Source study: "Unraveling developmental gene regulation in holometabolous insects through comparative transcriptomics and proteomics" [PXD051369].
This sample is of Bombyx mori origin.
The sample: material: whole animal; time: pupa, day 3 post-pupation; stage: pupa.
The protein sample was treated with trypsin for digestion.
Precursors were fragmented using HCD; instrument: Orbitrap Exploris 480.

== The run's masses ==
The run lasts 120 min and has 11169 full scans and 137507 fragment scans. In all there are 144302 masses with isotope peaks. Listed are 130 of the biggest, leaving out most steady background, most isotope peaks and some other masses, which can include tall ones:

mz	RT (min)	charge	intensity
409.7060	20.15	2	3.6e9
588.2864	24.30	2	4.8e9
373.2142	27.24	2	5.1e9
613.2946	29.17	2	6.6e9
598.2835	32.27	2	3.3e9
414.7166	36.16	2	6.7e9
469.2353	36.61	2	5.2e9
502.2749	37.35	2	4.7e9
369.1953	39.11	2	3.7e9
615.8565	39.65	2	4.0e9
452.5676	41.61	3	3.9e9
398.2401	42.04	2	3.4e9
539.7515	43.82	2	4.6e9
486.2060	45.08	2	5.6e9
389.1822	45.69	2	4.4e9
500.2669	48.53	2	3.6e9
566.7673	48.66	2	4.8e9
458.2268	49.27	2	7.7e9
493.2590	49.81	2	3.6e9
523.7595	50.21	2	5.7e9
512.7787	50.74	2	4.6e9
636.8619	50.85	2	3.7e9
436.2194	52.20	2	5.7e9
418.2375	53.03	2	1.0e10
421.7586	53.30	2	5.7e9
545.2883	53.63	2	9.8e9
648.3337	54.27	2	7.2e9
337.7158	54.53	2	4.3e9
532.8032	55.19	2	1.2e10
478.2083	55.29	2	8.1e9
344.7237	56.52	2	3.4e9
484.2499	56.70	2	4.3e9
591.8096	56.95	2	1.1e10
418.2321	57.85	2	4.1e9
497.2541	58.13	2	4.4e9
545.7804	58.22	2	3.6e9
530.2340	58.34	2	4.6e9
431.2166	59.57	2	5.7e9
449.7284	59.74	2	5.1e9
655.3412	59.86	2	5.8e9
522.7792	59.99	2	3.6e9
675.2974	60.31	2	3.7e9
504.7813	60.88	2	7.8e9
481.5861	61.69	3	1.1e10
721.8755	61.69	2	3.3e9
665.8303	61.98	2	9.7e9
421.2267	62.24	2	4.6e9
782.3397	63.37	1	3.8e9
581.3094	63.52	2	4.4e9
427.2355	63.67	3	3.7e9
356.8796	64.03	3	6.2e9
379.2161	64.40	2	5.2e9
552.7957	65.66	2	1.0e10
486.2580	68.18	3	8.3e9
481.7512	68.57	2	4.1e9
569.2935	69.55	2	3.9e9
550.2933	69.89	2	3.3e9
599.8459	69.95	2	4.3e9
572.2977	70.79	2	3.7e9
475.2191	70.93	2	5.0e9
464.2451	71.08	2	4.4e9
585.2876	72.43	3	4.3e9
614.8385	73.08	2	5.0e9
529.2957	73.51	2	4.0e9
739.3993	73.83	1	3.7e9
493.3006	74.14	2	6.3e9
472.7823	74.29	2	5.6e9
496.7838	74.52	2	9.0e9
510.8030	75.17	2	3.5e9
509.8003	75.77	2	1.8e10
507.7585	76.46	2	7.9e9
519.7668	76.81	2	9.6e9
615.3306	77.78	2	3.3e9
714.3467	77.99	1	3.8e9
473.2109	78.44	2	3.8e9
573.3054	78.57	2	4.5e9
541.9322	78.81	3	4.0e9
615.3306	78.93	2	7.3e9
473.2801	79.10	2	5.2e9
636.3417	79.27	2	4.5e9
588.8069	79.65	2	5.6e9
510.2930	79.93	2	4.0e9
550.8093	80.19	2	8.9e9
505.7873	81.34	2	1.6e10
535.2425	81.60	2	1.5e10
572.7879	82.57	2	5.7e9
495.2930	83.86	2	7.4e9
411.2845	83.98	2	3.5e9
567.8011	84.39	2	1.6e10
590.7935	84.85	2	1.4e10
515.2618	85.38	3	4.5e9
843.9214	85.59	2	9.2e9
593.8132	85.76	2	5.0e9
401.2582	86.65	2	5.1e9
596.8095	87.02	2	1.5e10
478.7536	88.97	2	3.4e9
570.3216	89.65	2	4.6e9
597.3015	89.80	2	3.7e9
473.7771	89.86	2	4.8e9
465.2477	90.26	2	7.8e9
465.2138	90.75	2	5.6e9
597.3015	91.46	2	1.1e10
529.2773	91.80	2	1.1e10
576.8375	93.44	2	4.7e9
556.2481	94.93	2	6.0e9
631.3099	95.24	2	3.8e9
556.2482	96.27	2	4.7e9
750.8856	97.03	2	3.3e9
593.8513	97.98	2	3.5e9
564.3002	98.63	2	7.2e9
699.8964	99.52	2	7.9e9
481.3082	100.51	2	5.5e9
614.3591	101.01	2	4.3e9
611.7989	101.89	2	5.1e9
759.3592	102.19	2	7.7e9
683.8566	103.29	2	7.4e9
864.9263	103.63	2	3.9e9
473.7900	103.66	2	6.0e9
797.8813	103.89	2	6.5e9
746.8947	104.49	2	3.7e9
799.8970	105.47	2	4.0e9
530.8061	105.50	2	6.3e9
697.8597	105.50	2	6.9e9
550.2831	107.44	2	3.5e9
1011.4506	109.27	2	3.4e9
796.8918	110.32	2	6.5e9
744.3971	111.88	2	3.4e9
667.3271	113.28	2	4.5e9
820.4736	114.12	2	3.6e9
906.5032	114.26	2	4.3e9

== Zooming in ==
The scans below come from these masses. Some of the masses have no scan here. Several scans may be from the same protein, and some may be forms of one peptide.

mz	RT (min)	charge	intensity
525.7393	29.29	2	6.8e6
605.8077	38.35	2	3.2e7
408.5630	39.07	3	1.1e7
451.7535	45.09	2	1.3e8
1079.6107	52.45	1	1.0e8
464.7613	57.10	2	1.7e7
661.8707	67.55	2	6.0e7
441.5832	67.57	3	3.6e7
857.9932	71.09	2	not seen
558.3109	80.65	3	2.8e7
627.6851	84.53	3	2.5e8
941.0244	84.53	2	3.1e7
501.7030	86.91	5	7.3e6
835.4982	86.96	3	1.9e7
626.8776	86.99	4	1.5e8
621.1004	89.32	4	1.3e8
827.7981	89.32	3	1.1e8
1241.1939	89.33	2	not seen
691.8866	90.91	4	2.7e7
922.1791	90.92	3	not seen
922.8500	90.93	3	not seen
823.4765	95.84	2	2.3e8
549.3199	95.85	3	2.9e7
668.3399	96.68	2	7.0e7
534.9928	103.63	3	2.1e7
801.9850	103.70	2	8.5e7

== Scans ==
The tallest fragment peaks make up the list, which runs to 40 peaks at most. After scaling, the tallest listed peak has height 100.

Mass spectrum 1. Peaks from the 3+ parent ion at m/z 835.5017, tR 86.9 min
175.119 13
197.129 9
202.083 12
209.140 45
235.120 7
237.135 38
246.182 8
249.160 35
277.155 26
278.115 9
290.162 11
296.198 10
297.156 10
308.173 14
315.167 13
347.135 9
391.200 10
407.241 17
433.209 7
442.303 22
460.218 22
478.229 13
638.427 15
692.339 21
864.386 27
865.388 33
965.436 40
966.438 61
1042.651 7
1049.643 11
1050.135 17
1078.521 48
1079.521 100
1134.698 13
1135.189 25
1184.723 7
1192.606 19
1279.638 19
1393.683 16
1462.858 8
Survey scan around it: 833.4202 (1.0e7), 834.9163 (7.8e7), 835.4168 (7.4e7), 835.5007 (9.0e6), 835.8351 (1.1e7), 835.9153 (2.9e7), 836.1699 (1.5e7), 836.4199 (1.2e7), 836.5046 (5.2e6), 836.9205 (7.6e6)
Fragment annotation: y2 246.18 | y4 442.30 | y6 638.43 | y10 1042.65 | y20(2+) 1049.64 | b2 237.14 | b3 308.17 | b4 407.24 | b14 1462.86 | b3-H2O 290.16 | a2 209.14 | int(VPV) 296.20
Peptide call: HVAVPVDRPVPVPVPHAVPVPVVK
Certainty: 0.90

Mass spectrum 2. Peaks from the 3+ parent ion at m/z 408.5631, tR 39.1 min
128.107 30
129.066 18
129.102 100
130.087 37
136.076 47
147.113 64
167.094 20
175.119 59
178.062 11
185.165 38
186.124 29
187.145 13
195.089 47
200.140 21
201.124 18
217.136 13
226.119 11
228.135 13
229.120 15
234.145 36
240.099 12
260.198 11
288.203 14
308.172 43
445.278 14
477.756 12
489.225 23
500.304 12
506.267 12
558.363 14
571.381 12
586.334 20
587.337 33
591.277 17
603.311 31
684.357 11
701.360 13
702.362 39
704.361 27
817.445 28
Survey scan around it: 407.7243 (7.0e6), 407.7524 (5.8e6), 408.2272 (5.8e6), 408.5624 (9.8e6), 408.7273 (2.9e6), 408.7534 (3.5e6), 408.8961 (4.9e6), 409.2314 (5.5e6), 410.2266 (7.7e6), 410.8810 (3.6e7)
Fragment annotation: y1 147.11 | y2 234.15 | y5 591.28 | y6 704.36 | y7 817.45 | y8(2+) 477.76 | y9(2+) 506.27 | y1-H2O 129.10 | y1-NH3 130.09 | a2 185.17 | int(IGH) 308.17
Peptide call: VIGHLINNESK
Certainty: 0.99

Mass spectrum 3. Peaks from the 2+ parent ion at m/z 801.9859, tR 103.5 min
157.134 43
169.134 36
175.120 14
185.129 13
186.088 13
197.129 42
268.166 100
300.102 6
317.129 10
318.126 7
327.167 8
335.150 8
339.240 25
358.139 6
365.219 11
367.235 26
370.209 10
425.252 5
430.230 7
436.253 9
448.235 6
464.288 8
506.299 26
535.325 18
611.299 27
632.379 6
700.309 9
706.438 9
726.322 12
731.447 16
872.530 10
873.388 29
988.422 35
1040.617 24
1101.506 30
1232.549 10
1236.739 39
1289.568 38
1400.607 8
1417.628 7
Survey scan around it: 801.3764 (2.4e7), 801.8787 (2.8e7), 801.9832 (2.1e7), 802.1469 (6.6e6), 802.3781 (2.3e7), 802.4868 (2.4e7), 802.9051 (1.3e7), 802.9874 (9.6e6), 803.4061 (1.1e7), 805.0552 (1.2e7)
Fragment annotation: y4 506.30 | y8 872.53 | y10 1040.62 | y12 1236.74 | b2 197.13 | b3 268.17 | b4 367.24 | b5 464.29 | b8 731.45 | a2 169.13 | a4 339.24 | int(PVPA) 365.22 | int(PAPVA) 436.25 | int(PAPVAV) 535.33
Peptide call: PVAVPVPAPVAVPYVK
Certainty: 0.90

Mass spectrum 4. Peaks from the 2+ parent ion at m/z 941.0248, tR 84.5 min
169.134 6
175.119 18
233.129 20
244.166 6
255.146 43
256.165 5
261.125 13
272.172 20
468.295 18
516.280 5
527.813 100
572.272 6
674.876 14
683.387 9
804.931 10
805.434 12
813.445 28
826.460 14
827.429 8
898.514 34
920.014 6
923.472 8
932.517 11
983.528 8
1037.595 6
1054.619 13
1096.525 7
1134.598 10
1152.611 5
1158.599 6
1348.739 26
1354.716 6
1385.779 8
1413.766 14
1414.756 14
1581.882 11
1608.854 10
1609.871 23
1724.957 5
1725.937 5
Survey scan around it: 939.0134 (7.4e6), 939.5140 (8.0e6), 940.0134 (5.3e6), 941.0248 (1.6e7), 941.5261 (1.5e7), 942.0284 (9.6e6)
Fragment annotation: y1 175.12 | y2 272.17 | y4 468.30 | y8 898.51 | y9 1054.62 | y9(2+) 527.81 | y12(2+) 683.39 | y14(2+) 813.45 | y15 1724.96 | b3 256.17 | b5 516.28 | b8 827.43 | b9 983.53 | b13 1413.77 | b15 1609.87 | b15(2+) 805.43 | y2-NH3 255.15 | y9-NH3 1037.60 | y10-NH3 1152.61 | y12-NH3 1348.74 | y12-NH3(2+) 674.88 | y14-NH3 1608.85 | y14-NH3(2+) 804.93 | a15 1581.88 | prec-NH3(2+) 932.52 | int(PY-CO) 233.13 | int(PY) 261.13 | int(PYPVD) 572.27
Peptide call: VGVPYPVDRPYAVPVPR
Certainty: 0.99

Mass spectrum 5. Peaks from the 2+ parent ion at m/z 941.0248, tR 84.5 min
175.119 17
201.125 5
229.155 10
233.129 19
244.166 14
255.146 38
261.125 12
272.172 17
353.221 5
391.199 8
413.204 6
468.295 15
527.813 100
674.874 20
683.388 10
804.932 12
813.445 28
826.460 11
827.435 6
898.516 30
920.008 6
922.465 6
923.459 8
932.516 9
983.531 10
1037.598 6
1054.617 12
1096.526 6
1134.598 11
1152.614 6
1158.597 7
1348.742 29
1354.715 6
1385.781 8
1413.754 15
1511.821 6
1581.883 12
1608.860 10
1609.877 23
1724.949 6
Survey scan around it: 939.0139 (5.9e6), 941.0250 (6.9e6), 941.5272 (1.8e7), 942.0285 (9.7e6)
Same precursor as scan 4 and at about the same time. Recurring here: scan 4's y2, y4, y8, y9, y9(2+), y12(2+), y14(2+) and y15.
Fragment annotation: y1 175.12 | y2 272.17 | y4 468.30 | y8 898.52 | y9 1054.62 | y9(2+) 527.81 | y12(2+) 683.39 | y14(2+) 813.45 | y15 1724.95 | b4 353.22 | b8 827.44 | b9 983.53 | b13 1413.75 | b15 1609.88 | y2-NH3 255.15 | y9-NH3 1037.60 | y10-NH3 1152.61 | y12-NH3 1348.74 | y12-NH3(2+) 674.87 | y14-NH3 1608.86 | y14-NH3(2+) 804.93 | a15 1581.88 | prec-NH3(2+) 932.52 | int(PY-CO) 233.13 | int(PY) 261.13
Peptide call: VGVPYPVDRPYAVPVPR
Certainty: 0.99

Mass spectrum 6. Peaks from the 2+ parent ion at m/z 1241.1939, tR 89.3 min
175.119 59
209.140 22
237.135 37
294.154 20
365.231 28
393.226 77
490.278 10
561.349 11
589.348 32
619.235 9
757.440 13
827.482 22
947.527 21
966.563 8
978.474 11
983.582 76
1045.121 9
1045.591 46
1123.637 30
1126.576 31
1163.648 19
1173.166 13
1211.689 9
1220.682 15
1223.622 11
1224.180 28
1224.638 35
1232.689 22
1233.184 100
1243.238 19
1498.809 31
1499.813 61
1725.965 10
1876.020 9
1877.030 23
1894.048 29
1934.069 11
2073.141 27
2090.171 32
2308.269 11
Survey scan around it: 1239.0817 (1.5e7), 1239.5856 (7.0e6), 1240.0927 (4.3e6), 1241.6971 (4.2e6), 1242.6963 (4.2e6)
Fragment annotation: y1 175.12 | y7 827.48 | y8 983.58 | b2 237.14 | b3 294.15 | b4 393.23 | b5 490.28 | b6 589.35 | b8 757.44 | b15 1498.81 | y8-NH3 966.56 | y17-NH3 1876.02 | a2 209.14 | a4 365.23 | a6 561.35 | prec-NH3(2+) 1232.69
Peptide call: HVGVPVPAPYPVAVDRPVPYPVR
Certainty: 0.90

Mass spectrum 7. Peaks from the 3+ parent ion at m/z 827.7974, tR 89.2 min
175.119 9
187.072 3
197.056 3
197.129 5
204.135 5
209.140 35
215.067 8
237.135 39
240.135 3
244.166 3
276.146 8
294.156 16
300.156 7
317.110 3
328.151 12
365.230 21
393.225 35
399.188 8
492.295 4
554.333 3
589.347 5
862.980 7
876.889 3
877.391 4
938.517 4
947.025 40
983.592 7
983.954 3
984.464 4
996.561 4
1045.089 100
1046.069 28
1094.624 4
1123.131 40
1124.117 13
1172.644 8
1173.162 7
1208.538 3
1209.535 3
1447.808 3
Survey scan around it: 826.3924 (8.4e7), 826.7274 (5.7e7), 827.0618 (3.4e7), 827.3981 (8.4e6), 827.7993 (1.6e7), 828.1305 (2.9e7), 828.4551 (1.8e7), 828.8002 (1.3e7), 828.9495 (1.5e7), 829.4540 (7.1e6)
Same neutral mass as scan 6, in a different charge state and at about the same time. The peaks in common include that scan's b2, b3, b4, b6 and y1.
Fragment annotation: y1 175.12 | y8(2+) 492.30 | y15(2+) 862.98 | y17(2+) 947.03 | y18(2+) 996.56 | y19(2+) 1045.09 | y20(2+) 1094.62 | y21(2+) 1123.13 | b2 237.14 | b3 294.16 | b4 393.23 | b6 589.35 | y13-NH3 1447.81 | y17-NH3(2+) 938.52 | b3-H2O 276.15 | a2 209.14 | a4 365.23 | int(VP) 197.13
Peptide call: HVGVPVPAPYPVAVDRPVPYPVR
Certainty: 0.90

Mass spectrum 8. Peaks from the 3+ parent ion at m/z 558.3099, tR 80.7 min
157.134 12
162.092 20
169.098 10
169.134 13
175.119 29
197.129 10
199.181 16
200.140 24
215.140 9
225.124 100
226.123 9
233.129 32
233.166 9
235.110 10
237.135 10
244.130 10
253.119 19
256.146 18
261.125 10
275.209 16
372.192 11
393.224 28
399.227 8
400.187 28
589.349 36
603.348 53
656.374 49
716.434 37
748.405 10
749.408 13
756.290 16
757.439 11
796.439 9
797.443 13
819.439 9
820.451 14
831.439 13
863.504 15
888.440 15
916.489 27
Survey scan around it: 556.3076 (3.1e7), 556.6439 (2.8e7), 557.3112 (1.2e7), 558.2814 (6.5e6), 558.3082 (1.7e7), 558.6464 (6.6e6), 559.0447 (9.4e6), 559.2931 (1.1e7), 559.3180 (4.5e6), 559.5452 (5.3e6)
Compared with scan 7, this peptide measures about 808.46 Da lighter. The peaks in common include scan 7's b2, b4, b6 and y1.
Fragment annotation: y1 175.12 | y6 656.37 | y7 819.44 | y8 916.49 | b2 237.14 | b4 393.22 | b6 589.35 | b8 757.44 | y3-NH3 372.19
Peptide call: HVGVPVPAPYPVAVDR
Certainty: 0.90

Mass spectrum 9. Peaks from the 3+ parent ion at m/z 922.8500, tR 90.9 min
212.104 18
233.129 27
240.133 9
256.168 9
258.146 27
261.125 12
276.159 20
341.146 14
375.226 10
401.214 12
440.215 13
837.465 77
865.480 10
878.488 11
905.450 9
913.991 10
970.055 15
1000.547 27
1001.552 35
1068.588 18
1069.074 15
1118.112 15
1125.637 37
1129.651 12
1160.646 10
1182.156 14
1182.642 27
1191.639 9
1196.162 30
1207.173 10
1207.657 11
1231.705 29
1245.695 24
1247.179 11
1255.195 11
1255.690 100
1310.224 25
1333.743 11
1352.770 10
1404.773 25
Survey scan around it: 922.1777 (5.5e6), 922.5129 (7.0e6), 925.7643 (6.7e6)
Fragment annotation: y2 276.16 | y3 375.23 | y22(2+) 1255.20 | b3 256.17 | y2-H2O 258.15 | y12-H2O 1333.74 | y22(2+) 13C 1255.69
Peptide call: VGVPYPVDRPYAVPVPRPYPVAVEK via the M+2 peak
Certainty: 0.35

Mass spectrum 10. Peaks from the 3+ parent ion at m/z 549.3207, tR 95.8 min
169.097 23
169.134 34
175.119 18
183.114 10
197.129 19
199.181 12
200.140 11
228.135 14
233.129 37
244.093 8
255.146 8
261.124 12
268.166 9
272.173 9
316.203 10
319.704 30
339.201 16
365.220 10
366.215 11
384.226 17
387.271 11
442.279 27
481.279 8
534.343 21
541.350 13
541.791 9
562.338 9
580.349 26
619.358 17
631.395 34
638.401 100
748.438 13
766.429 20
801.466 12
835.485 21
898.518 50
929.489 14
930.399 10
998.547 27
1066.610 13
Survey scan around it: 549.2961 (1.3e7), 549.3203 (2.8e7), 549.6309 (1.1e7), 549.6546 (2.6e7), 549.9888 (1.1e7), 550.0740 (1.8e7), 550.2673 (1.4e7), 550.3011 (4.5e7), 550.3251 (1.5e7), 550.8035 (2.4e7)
Fragment annotation: y1 175.12 | y2 272.17 | y4 442.28 | y5 541.35 | y6 638.40 | y6(2+) 319.70 | y7 801.47 | y8 898.52 | y10 1066.61 | b2 228.14 | b4 384.23 | b5 481.28 | b6 580.35 | b8 748.44 | y2-NH3 255.15 | b4-H2O 366.22 | b6-H2O 562.34 | a2 200.14 | int(PA) 169.10 | int(VP-CO) 169.13 | int(VP) 197.13 | int(PY-CO) 233.13 | int(PY) 261.12 | int(VPA) 268.17 | int(PVPA) 365.22
Peptide call: QVGVPVPAPYPVAVPR
Certainty: 0.99

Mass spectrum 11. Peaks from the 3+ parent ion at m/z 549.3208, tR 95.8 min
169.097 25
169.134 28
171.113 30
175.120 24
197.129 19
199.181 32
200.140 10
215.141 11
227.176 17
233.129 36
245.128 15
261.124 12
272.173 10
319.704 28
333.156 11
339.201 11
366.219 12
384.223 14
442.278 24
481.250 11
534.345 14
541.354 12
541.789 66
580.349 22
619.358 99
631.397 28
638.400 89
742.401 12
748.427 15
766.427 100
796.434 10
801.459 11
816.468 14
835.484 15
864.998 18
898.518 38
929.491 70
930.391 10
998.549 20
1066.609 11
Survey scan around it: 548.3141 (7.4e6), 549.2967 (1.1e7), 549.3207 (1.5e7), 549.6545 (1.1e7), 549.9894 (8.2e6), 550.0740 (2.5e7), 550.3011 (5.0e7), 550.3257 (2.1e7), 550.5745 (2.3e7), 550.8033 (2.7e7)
The same precursor as scan 10 and at about the same time. Recurring here: that scan's y1, y2, y4, y6, y6(2+), y7, y8 and y10.
Fragment annotation: y1 175.12 | y2 272.17 | y4 442.28 | y6 638.40 | y6(2+) 319.70 | y7 801.46 | y8 898.52 | y10 1066.61 | b4 384.22 | b6 580.35 | b4-H2O 366.22 | a2 200.14
Peptide call: QVGVPVPAPYPVAVPR
Certainty: 0.99

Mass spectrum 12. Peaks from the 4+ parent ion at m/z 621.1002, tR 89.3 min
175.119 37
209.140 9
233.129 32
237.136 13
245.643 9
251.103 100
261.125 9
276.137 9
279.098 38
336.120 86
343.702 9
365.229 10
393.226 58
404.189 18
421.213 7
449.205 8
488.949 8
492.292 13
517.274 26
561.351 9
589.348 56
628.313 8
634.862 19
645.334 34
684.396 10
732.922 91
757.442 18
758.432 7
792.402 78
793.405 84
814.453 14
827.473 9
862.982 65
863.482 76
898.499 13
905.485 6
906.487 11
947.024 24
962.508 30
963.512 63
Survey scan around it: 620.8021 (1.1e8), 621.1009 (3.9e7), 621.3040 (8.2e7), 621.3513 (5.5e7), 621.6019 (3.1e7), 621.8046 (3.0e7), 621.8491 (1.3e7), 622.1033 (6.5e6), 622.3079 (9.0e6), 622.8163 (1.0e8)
The same neutral mass as scan 7, at another charge and at about the same time. Recurring here: scan 7's b2, b4, b6, y1, y8(2+), y15(2+) and y17(2+).
Fragment annotation: y1 175.12 | y7 827.47 | y8(2+) 492.29 | y11(2+) 634.86 | y12(2+) 684.40 | y13(2+) 732.92 | y13(3+) 488.95 | y14(2+) 814.45 | y15(2+) 862.98 | y16(2+) 898.50 | y17(2+) 947.02 | b2 237.14 | b4 393.23 | b5(2+) 245.64 | b6 589.35 | b7(2+) 343.70 | b8 757.44 | y4-NH3 517.27 | a2 209.14 | a4 365.23 | a6 561.35 | int(PY-CO) 233.13 | int(PY) 261.13 | y15(2+) 13C 863.48
Peptide call: HVGVPVPAPYPVAVDRPVPYPVR
Certainty: 0.99
Probably co-isolated: DYGLFQINDR, charge 2, m/z 620.80; its peaks: b2 279.10 | b3 336.12 | y3 404.19 | b4 449.21 | y5 645.33 | y6 792.40 | y7 905.49 | y8 962.51

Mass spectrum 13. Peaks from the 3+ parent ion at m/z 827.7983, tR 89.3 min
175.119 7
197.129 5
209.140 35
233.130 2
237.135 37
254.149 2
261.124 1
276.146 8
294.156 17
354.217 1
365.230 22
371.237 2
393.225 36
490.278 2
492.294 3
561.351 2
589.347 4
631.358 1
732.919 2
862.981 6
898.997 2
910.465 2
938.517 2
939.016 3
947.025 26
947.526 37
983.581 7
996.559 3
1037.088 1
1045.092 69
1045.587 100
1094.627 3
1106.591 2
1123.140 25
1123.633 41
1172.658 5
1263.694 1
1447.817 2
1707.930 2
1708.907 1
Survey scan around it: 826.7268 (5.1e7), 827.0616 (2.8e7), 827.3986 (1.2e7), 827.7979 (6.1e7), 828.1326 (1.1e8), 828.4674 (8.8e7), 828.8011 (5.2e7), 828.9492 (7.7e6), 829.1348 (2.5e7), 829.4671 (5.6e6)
Same neutral mass as scan 6, in a different charge state and at about the same time. Shared peaks include scan 6's b2, b3, b4, b5, b6, y1 and y8.
Fragment annotation: y1 175.12 | y3 371.24 | y5 631.36 | y8 983.58 | y8(2+) 492.29 | y13(2+) 732.92 | y15(2+) 862.98 | y17(2+) 947.03 | y18(2+) 996.56 | y19(2+) 1045.09 | y20(2+) 1094.63 | y21(2+) 1123.14 | y22(2+) 1172.66 | b2 237.14 | b3 294.16 | b4 393.23 | b5 490.28 | b6 589.35 | y3-NH3 354.22 | y13-NH3 1447.82 | y15-NH3 1707.93 | y17-NH3(2+) 938.52 | b3-H2O 276.15 | a2 209.14 | a4 365.23 | a6 561.35 | int(VP) 197.13 | int(PY-CO) 233.13 | int(GVP) 254.15 | int(PY) 261.12 | y17-NH3(2+) 13C 939.02 | y17(2+) 13C 947.53 | y19(2+) 13C 1045.59 | y21(2+) 13C 1123.63
Peptide call: HVGVPVPAPYPVAVDRPVPYPVR
Certainty: 0.99

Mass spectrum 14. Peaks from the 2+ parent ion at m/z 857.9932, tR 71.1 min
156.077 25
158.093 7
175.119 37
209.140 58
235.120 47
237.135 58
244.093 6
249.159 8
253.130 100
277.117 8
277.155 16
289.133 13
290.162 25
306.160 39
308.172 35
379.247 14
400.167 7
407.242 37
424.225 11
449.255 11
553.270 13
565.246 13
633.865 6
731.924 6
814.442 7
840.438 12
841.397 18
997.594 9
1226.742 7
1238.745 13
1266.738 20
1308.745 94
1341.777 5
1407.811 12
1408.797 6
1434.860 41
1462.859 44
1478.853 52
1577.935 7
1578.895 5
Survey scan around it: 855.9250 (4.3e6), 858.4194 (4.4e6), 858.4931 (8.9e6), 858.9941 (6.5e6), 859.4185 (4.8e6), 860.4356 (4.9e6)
Compared with scan 1, this peptide measures about 789.51 Da lighter. Shared peaks include that scan's b2, b3, b4 and b14.
Fragment annotation: y1 156.08 | y2 253.13 | y4 449.26 | y9 997.59 | y12 1308.75 | y13 1407.81 | y14 1478.85 | y15 1577.94 | b2 237.14 | b3 308.17 | b4 407.24 | b12 1266.74 | b12(2+) 633.87 | b14 1462.86 | b14(2+) 731.92 | y2-H2O 235.12 | b3-H2O 290.16 | a2 209.14 | a4 379.25 | a12 1238.75 | a14 1434.86
Peptide call: HVAVPVDRPVPVPVPH
Certainty: 0.99

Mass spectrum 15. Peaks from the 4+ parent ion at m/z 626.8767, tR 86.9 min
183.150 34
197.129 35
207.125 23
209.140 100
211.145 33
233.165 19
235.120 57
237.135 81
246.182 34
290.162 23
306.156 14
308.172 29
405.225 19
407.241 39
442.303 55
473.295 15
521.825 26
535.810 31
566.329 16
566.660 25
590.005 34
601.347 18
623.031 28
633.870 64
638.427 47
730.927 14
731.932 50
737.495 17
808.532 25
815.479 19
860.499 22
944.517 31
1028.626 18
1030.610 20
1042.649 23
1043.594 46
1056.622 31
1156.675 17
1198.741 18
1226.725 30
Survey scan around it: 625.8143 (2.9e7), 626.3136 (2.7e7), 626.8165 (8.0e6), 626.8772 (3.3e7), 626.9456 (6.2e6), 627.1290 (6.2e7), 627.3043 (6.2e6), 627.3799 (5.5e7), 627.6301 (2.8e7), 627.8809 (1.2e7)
The same neutral mass as scan 1, in a different charge state and at about the same time. Recurring here: that scan's b2, b3, b4, y2, y4, y6 and y10.
Fragment annotation: y2 246.18 | y4 442.30 | y6 638.43 | y7 737.50 | y8 808.53 | y9(2+) 473.30 | y10 1042.65 | y10(2+) 521.83 | b2 237.14 | b3 308.17 | b4 407.24 | b10(2+) 535.81 | b12(2+) 633.87 | b14(2+) 731.93 | b16(3+) 566.33 | b17(3+) 590.01 | b18(3+) 623.03 | b3-H2O 290.16 | a2 209.14 | int(VP) 197.13 | int(PH-CO) 207.13 | int(PH) 235.12 | int(PHA) 306.16 | int(VPHA) 405.23 | int(PVPHAV) 601.35 | b16(3+) 13C 566.66
Peptide call: HVAVPVDRPVPVPVPHAVPVPVVK
Certainty: 0.99

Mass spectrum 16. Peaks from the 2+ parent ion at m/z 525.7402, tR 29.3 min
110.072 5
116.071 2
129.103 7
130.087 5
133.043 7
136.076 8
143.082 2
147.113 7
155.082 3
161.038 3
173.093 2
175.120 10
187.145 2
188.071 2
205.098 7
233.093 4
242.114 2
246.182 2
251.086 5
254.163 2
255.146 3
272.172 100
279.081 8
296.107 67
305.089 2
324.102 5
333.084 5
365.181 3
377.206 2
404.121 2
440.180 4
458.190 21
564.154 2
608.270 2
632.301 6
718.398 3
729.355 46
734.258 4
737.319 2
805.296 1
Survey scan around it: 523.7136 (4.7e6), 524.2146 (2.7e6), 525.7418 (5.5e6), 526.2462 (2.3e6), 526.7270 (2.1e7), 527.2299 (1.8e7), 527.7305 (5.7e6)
Fragment annotation: y1 147.11 | y5 608.27 | y6 737.32 | y1-H2O 129.10 | y1-NH3 130.09 | a2 173.09 | C(cam) immonium 133.04
Peptide call: EALETEC[+57.0215]AK
Certainty: 0.55

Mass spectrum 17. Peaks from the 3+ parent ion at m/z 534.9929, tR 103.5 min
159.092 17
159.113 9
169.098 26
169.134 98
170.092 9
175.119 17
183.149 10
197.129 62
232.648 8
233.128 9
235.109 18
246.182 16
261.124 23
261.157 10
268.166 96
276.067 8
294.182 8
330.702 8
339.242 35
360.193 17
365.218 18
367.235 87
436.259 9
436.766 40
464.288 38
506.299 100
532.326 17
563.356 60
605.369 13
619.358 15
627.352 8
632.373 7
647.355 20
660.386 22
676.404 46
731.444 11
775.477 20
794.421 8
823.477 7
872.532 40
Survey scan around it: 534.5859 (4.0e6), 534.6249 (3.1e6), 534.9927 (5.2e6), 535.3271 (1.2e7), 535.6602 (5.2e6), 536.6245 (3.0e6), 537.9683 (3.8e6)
The same neutral mass as scan 3, in a different charge state and at about the same time. Shared peaks include that scan's b2, b3, b4, b5, b8, y4 and y8.
Fragment annotation: y2 246.18 | y4 506.30 | y5 605.37 | y6 676.40 | y7 775.48 | y8 872.53 | y8(2+) 436.77 | b2 197.13 | b3 268.17 | b4 367.24 | b5 464.29 | b6 563.36 | b8 731.44 | a2 169.13 | a4 339.24 | int(PA) 169.10 | int(PY-CO) 233.13 | int(PY) 261.12 | int(PVP) 294.18 | int(VPY) 360.19 | int(PVPA) 365.22 | int(PAPVA) 436.26 | int(PVAVPY) 627.35
Peptide call: PVAVPVPAPVAVPYVK
Certainty: 0.99

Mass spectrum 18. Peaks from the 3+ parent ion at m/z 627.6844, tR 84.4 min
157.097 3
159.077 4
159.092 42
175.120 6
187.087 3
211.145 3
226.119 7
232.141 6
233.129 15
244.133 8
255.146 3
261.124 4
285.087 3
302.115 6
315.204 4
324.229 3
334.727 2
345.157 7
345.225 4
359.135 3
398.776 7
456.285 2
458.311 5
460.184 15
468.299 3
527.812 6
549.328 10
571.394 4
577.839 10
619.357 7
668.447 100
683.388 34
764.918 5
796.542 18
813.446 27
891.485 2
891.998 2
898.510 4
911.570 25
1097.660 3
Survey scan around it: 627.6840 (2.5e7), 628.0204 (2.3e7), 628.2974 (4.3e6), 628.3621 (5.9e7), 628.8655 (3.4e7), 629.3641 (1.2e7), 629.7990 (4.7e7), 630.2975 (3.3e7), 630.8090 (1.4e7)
Same neutral mass as scan 4, at another charge and at about the same time. Recurring here: scan 4's y1, y4, y8, y9(2+), y12(2+) and y14(2+).
Fragment annotation: y1 175.12 | y4 468.30 | y8 898.51 | y9(2+) 527.81 | y12(2+) 683.39 | y13(2+) 764.92 | y14(2+) 813.45 | y16(2+) 891.49 | b2 157.10 | y2-NH3 255.15
Peptide call: VGVPYPVDRPYAVPVPR
Certainty: 0.99

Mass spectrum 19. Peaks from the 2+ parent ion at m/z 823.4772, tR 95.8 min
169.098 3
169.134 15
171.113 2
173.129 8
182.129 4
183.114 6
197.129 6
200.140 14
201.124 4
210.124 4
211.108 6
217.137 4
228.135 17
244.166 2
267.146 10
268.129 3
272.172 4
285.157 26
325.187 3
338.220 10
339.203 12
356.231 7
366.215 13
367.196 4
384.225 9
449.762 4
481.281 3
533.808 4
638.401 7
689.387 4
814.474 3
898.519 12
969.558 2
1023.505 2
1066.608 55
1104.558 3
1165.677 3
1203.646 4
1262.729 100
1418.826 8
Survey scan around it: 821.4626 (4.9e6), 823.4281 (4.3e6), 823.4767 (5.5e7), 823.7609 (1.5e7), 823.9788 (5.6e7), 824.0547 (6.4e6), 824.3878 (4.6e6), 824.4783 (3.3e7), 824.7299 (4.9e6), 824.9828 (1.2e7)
Same neutral mass as scan 10, in a different charge state and at about the same time. Shared peaks include that scan's b2, b4, b5, y2, y6, y8 and y10.
Fragment annotation: y2 272.17 | y6 638.40 | y8 898.52 | y8(2+) 449.76 | y9 969.56 | y10 1066.61 | y10(2+) 533.81 | y11 1165.68 | y12 1262.73 | y14 1418.83 | b2 228.14 | b3 285.16 | b4 384.23 | b5 481.28 | b2-H2O 210.12 | b2-NH3 211.11 | b3-H2O 267.15 | b3-NH3 268.13 | b4-H2O 366.22 | b4-NH3 367.20 | a2 200.14 | a4 356.23 | prec-H2O(2+) 814.47 | int(PA) 169.10 | int(VP-CO) 169.13 | int(VA) 171.11 | int(VP) 197.13
Peptide call: QVGVPVPAPYPVAVPR
Certainty: 0.99

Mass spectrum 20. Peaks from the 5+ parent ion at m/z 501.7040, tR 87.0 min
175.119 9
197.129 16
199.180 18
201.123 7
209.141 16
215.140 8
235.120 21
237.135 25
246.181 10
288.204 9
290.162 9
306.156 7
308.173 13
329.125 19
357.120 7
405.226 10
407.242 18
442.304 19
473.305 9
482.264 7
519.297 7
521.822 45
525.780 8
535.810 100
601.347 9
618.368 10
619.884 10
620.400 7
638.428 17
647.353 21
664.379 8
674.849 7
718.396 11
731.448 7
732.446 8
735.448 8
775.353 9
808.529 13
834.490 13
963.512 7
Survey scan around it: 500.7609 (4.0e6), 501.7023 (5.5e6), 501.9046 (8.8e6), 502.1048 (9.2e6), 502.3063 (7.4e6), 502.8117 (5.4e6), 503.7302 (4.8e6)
Same neutral mass as scan 1, in a different charge state and at about the same time. Shared peaks include that scan's b2, b3, b4, y2, y4 and y6.
Fragment annotation: y2 246.18 | y4 442.30 | y6 638.43 | y8 808.53 | y9(2+) 473.31 | y10(2+) 521.82 | y12(2+) 619.88 | b2 237.14 | b3 308.17 | b4 407.24 | b7 718.40 | b10(2+) 535.81 | b3-H2O 290.16 | a2 209.14 | int(VP) 197.13 | int(PH) 235.12 | int(PHA) 306.16 | int(VPHA) 405.23 | int(PVPHAV) 601.35 | int(PVDRPV) 664.38
Peptide call: HVAVPVDRPVPVPVPHAVPVPVVK
Certainty: 0.99

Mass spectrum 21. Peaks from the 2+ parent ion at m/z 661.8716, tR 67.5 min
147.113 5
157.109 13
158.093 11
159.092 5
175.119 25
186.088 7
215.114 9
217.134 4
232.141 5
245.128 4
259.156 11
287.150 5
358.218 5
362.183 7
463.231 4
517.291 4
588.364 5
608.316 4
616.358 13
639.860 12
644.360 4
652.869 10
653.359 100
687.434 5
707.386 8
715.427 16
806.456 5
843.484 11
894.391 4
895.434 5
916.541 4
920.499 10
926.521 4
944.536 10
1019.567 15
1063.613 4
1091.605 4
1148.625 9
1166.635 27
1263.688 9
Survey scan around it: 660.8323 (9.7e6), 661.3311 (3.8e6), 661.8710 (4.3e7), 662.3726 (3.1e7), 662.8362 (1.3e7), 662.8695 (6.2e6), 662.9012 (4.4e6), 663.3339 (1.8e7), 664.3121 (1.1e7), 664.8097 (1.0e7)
Fragment annotation: y1 175.12 | y2 232.14 | y5 608.32 | y6 707.39 | y7 806.46 | y8 920.50 | y9 1019.57 | y10 1166.64 | b4 517.29 | b5 616.36 | b6 715.43 | b6(2+) 358.22 | b7 843.48 | b8 944.54 | b9 1091.61 | b10 1148.63 | y1-H2O 157.11 | y1-NH3 158.09 | y2-NH3 215.11 | y3-NH3 362.18 | y4-NH3 463.23 | b2-NH3 287.15 | b8-H2O 926.52 | a5 588.36 | a6 687.43 | a8 916.54 | a9 1063.61 | prec-H2O(2+) 652.87 | prec-NH3(2+) 653.36
Peptide call: RFVNVVQTFGR
Certainty: 0.99

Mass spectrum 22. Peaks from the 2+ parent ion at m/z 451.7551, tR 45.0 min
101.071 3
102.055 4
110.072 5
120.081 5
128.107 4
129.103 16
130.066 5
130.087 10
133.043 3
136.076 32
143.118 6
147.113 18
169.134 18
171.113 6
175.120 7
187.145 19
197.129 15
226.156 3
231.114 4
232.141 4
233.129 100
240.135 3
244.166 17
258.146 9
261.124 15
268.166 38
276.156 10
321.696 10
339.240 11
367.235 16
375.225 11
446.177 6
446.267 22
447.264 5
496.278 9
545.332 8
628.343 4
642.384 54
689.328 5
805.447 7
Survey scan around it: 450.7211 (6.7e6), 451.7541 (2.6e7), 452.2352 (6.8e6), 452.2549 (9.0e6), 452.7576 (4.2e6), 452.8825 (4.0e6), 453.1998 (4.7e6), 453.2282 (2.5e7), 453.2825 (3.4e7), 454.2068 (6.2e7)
Fragment annotation: y1 147.11 | y2 276.16 | y3 375.23 | y4 446.27 | y5 545.33 | y6 642.38 | y6(2+) 321.70 | y7 805.45 | b2 261.12 | y1-H2O 129.10 | y1-NH3 130.09 | y2-H2O 258.15 | a2 233.13 | int(VA-CO) 143.12 | int(PV-CO) 169.13 | int(VA) 171.11 | int(PV) 197.13 | int(PVA) 268.17 | int(PVAV) 367.24 | int(PVAVE) 496.28 | E immonium 102.06 | Y immonium 136.08
Peptide call: PYPVAVEK
Certainty: 0.99

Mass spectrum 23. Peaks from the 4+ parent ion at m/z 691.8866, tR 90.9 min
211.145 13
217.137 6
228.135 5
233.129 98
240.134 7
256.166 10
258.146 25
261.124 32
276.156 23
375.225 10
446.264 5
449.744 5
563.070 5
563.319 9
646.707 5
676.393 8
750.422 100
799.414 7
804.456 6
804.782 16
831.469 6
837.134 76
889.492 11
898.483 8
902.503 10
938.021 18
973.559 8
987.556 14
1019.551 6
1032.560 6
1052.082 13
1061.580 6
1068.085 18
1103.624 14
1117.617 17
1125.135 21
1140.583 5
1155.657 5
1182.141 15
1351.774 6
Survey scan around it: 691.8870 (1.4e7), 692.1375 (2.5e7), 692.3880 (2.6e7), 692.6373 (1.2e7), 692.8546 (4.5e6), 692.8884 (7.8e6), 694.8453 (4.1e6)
Compared with scan 4, the neutral mass is about 883.48 Da heavier. The peaks in common include that scan's b3. Shifted by that mass, divided by the ion's charge: that scan's y2 to 1155.66 (y10 here), y4 to 1351.77 (y12 here), y12(2+) to 1125.14 (y20(2+) here).
Fragment annotation: y2 276.16 | y3 375.23 | y4 446.26 | y8 902.50 | y10 1155.66 | y12 1351.77 | y12(2+) 676.39 | y17(3+) 646.71 | y20(2+) 1125.14 | y20(3+) 750.42 | y21(3+) 804.78 | y22(3+) 837.13 | b3 256.17 | y2-H2O 258.15 | y19-NH3(2+) 1068.09 | int(PY-CO) 233.13 | int(PY) 261.12
Peptide call: VGVPYPVDRPYAVPVPRPYPVAVEK
Certainty: 0.90

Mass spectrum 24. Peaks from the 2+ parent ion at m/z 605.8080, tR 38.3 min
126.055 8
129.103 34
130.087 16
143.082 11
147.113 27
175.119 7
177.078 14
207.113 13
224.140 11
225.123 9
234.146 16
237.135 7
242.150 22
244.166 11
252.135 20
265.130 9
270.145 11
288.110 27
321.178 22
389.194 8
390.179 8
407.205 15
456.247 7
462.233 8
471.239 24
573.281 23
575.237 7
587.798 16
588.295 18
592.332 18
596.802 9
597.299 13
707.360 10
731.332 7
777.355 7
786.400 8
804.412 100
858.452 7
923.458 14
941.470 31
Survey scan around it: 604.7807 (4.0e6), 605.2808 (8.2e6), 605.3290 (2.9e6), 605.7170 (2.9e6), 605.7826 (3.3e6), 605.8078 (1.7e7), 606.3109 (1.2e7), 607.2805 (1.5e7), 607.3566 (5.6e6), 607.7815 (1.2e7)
Fragment annotation: -
Peptide call: not identified

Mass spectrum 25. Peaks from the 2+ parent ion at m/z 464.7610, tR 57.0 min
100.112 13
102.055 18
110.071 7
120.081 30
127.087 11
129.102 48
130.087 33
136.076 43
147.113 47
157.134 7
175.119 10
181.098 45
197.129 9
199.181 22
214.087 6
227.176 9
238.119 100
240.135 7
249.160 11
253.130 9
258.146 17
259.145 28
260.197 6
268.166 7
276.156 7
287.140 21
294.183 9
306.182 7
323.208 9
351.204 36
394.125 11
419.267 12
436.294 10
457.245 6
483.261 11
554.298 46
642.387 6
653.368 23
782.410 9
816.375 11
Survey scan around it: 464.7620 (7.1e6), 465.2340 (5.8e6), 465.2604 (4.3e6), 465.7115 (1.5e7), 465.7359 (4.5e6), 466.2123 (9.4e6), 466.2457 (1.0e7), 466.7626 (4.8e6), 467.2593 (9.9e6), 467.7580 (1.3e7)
Fragment annotation: y1 147.11 | y2 276.16 | b2 197.13 | b3 294.18 | b4 457.25 | b5 554.30 | b6 653.37 | b7 782.41 | y1-H2O 129.10 | y1-NH3 130.09 | y2-H2O 258.15 | E immonium 102.06 | Y immonium 136.08
Peptide call: PVPYPVEK
Certainty: 0.85

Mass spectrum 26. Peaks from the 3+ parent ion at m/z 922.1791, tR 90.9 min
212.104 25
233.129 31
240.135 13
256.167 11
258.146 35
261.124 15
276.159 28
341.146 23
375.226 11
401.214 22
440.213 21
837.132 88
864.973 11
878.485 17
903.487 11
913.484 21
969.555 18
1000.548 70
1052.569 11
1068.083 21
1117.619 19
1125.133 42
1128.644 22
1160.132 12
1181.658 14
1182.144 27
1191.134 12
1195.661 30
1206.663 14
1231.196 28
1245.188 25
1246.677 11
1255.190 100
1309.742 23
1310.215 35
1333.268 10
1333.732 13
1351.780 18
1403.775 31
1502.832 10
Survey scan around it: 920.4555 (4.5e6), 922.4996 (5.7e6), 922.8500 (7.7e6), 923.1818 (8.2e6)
The same neutral mass as scan 23, at another charge and at about the same time. Shared peaks include that scan's b3, y2, y3, y12, y20(2+) and y22(3+).
Fragment annotation: y2 276.16 | y3 375.23 | y12 1351.78 | y17(2+) 969.56 | y20(2+) 1125.13 | y21(2+) 1206.66 | y22(2+) 1255.19 | y22(3+) 837.13 | b3 256.17 | b21(2+) 1160.13 | b22(2+) 1195.66 | b23(2+) 1245.19 | y2-H2O 258.15 | y19-NH3(2+) 1068.08 | y22-NH3(2+) 1246.68
Peptide call: VGVPYPVDRPYAVPVPRPYPVAVEK
Certainty: 0.90

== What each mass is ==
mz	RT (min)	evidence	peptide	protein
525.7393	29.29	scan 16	EALETEC[+57.0215]AK (uncertain)	Chemosensory protein 3 (Q3LBA2), if the peptide is right
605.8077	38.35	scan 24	unassigned	-
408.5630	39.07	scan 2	VIGHLINNESK	Chemosensory protein 3 (Q3LBA2)
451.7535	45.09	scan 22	PYPVAVEK	Cuticle protein (A0A8R1WI44)
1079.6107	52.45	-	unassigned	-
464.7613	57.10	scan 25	PVPYPVEK	-
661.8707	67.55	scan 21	RFVNVVQTFGR	RpS30
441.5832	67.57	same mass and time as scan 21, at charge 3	RFVNVVQTFGR	RpS30
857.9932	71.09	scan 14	HVAVPVDRPVPVPVPH	Cuticle protein (A0A8R1WI44)
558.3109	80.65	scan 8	HVGVPVPAPYPVAVDR	Cuticle protein (A0A8R1WI44)
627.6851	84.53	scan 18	VGVPYPVDRPYAVPVPR	Cuticle protein (A0A8R1WI44)
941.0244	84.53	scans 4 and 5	VGVPYPVDRPYAVPVPR	Cuticle protein (A0A8R1WI44)
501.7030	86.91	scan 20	HVAVPVDRPVPVPVPHAVPVPVVK	Cuticle protein (A0A8R1WI44)
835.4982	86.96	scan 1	HVAVPVDRPVPVPVPHAVPVPVVK	Cuticle protein (A0A8R1WI44)
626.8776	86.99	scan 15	HVAVPVDRPVPVPVPHAVPVPVVK	Cuticle protein (A0A8R1WI44)
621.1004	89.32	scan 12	HVGVPVPAPYPVAVDRPVPYPVR	Cuticle protein (A0A8R1WI44)
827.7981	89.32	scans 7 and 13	HVGVPVPAPYPVAVDRPVPYPVR	Cuticle protein (A0A8R1WI44)
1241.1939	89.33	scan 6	HVGVPVPAPYPVAVDRPVPYPVR	Cuticle protein (A0A8R1WI44)
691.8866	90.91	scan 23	VGVPYPVDRPYAVPVPRPYPVAVEK	Cuticle protein (A0A8R1WI44)
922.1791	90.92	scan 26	VGVPYPVDRPYAVPVPRPYPVAVEK	Cuticle protein (A0A8R1WI44)
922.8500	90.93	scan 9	VGVPYPVDRPYAVPVPRPYPVAVEK via the M+2 peak (only a guess)	Cuticle protein (A0A8R1WI44), if the peptide is right
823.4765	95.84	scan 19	QVGVPVPAPYPVAVPR	Cuticle protein (A0A8R1WI44)
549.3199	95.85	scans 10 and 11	QVGVPVPAPYPVAVPR	Cuticle protein (A0A8R1WI44)
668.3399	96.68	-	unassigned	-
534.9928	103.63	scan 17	PVAVPVPAPVAVPYVK	Cuticle protein (A0A8R1WI44)
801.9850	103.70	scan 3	PVAVPVPAPVAVPYVK	Cuticle protein (A0A8R1WI44)

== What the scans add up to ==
- Scans 1, 3, 4, 5, 6, 7, 8, 10, 11, 12, 13, 14, 15, 17, 18, 19, 20, 22, 23 and 26: 9 peptides of Cuticle protein (A0A8R1WI44). These scans cover residues 119-222 of its 251 residues. Scan 9 may belong here too.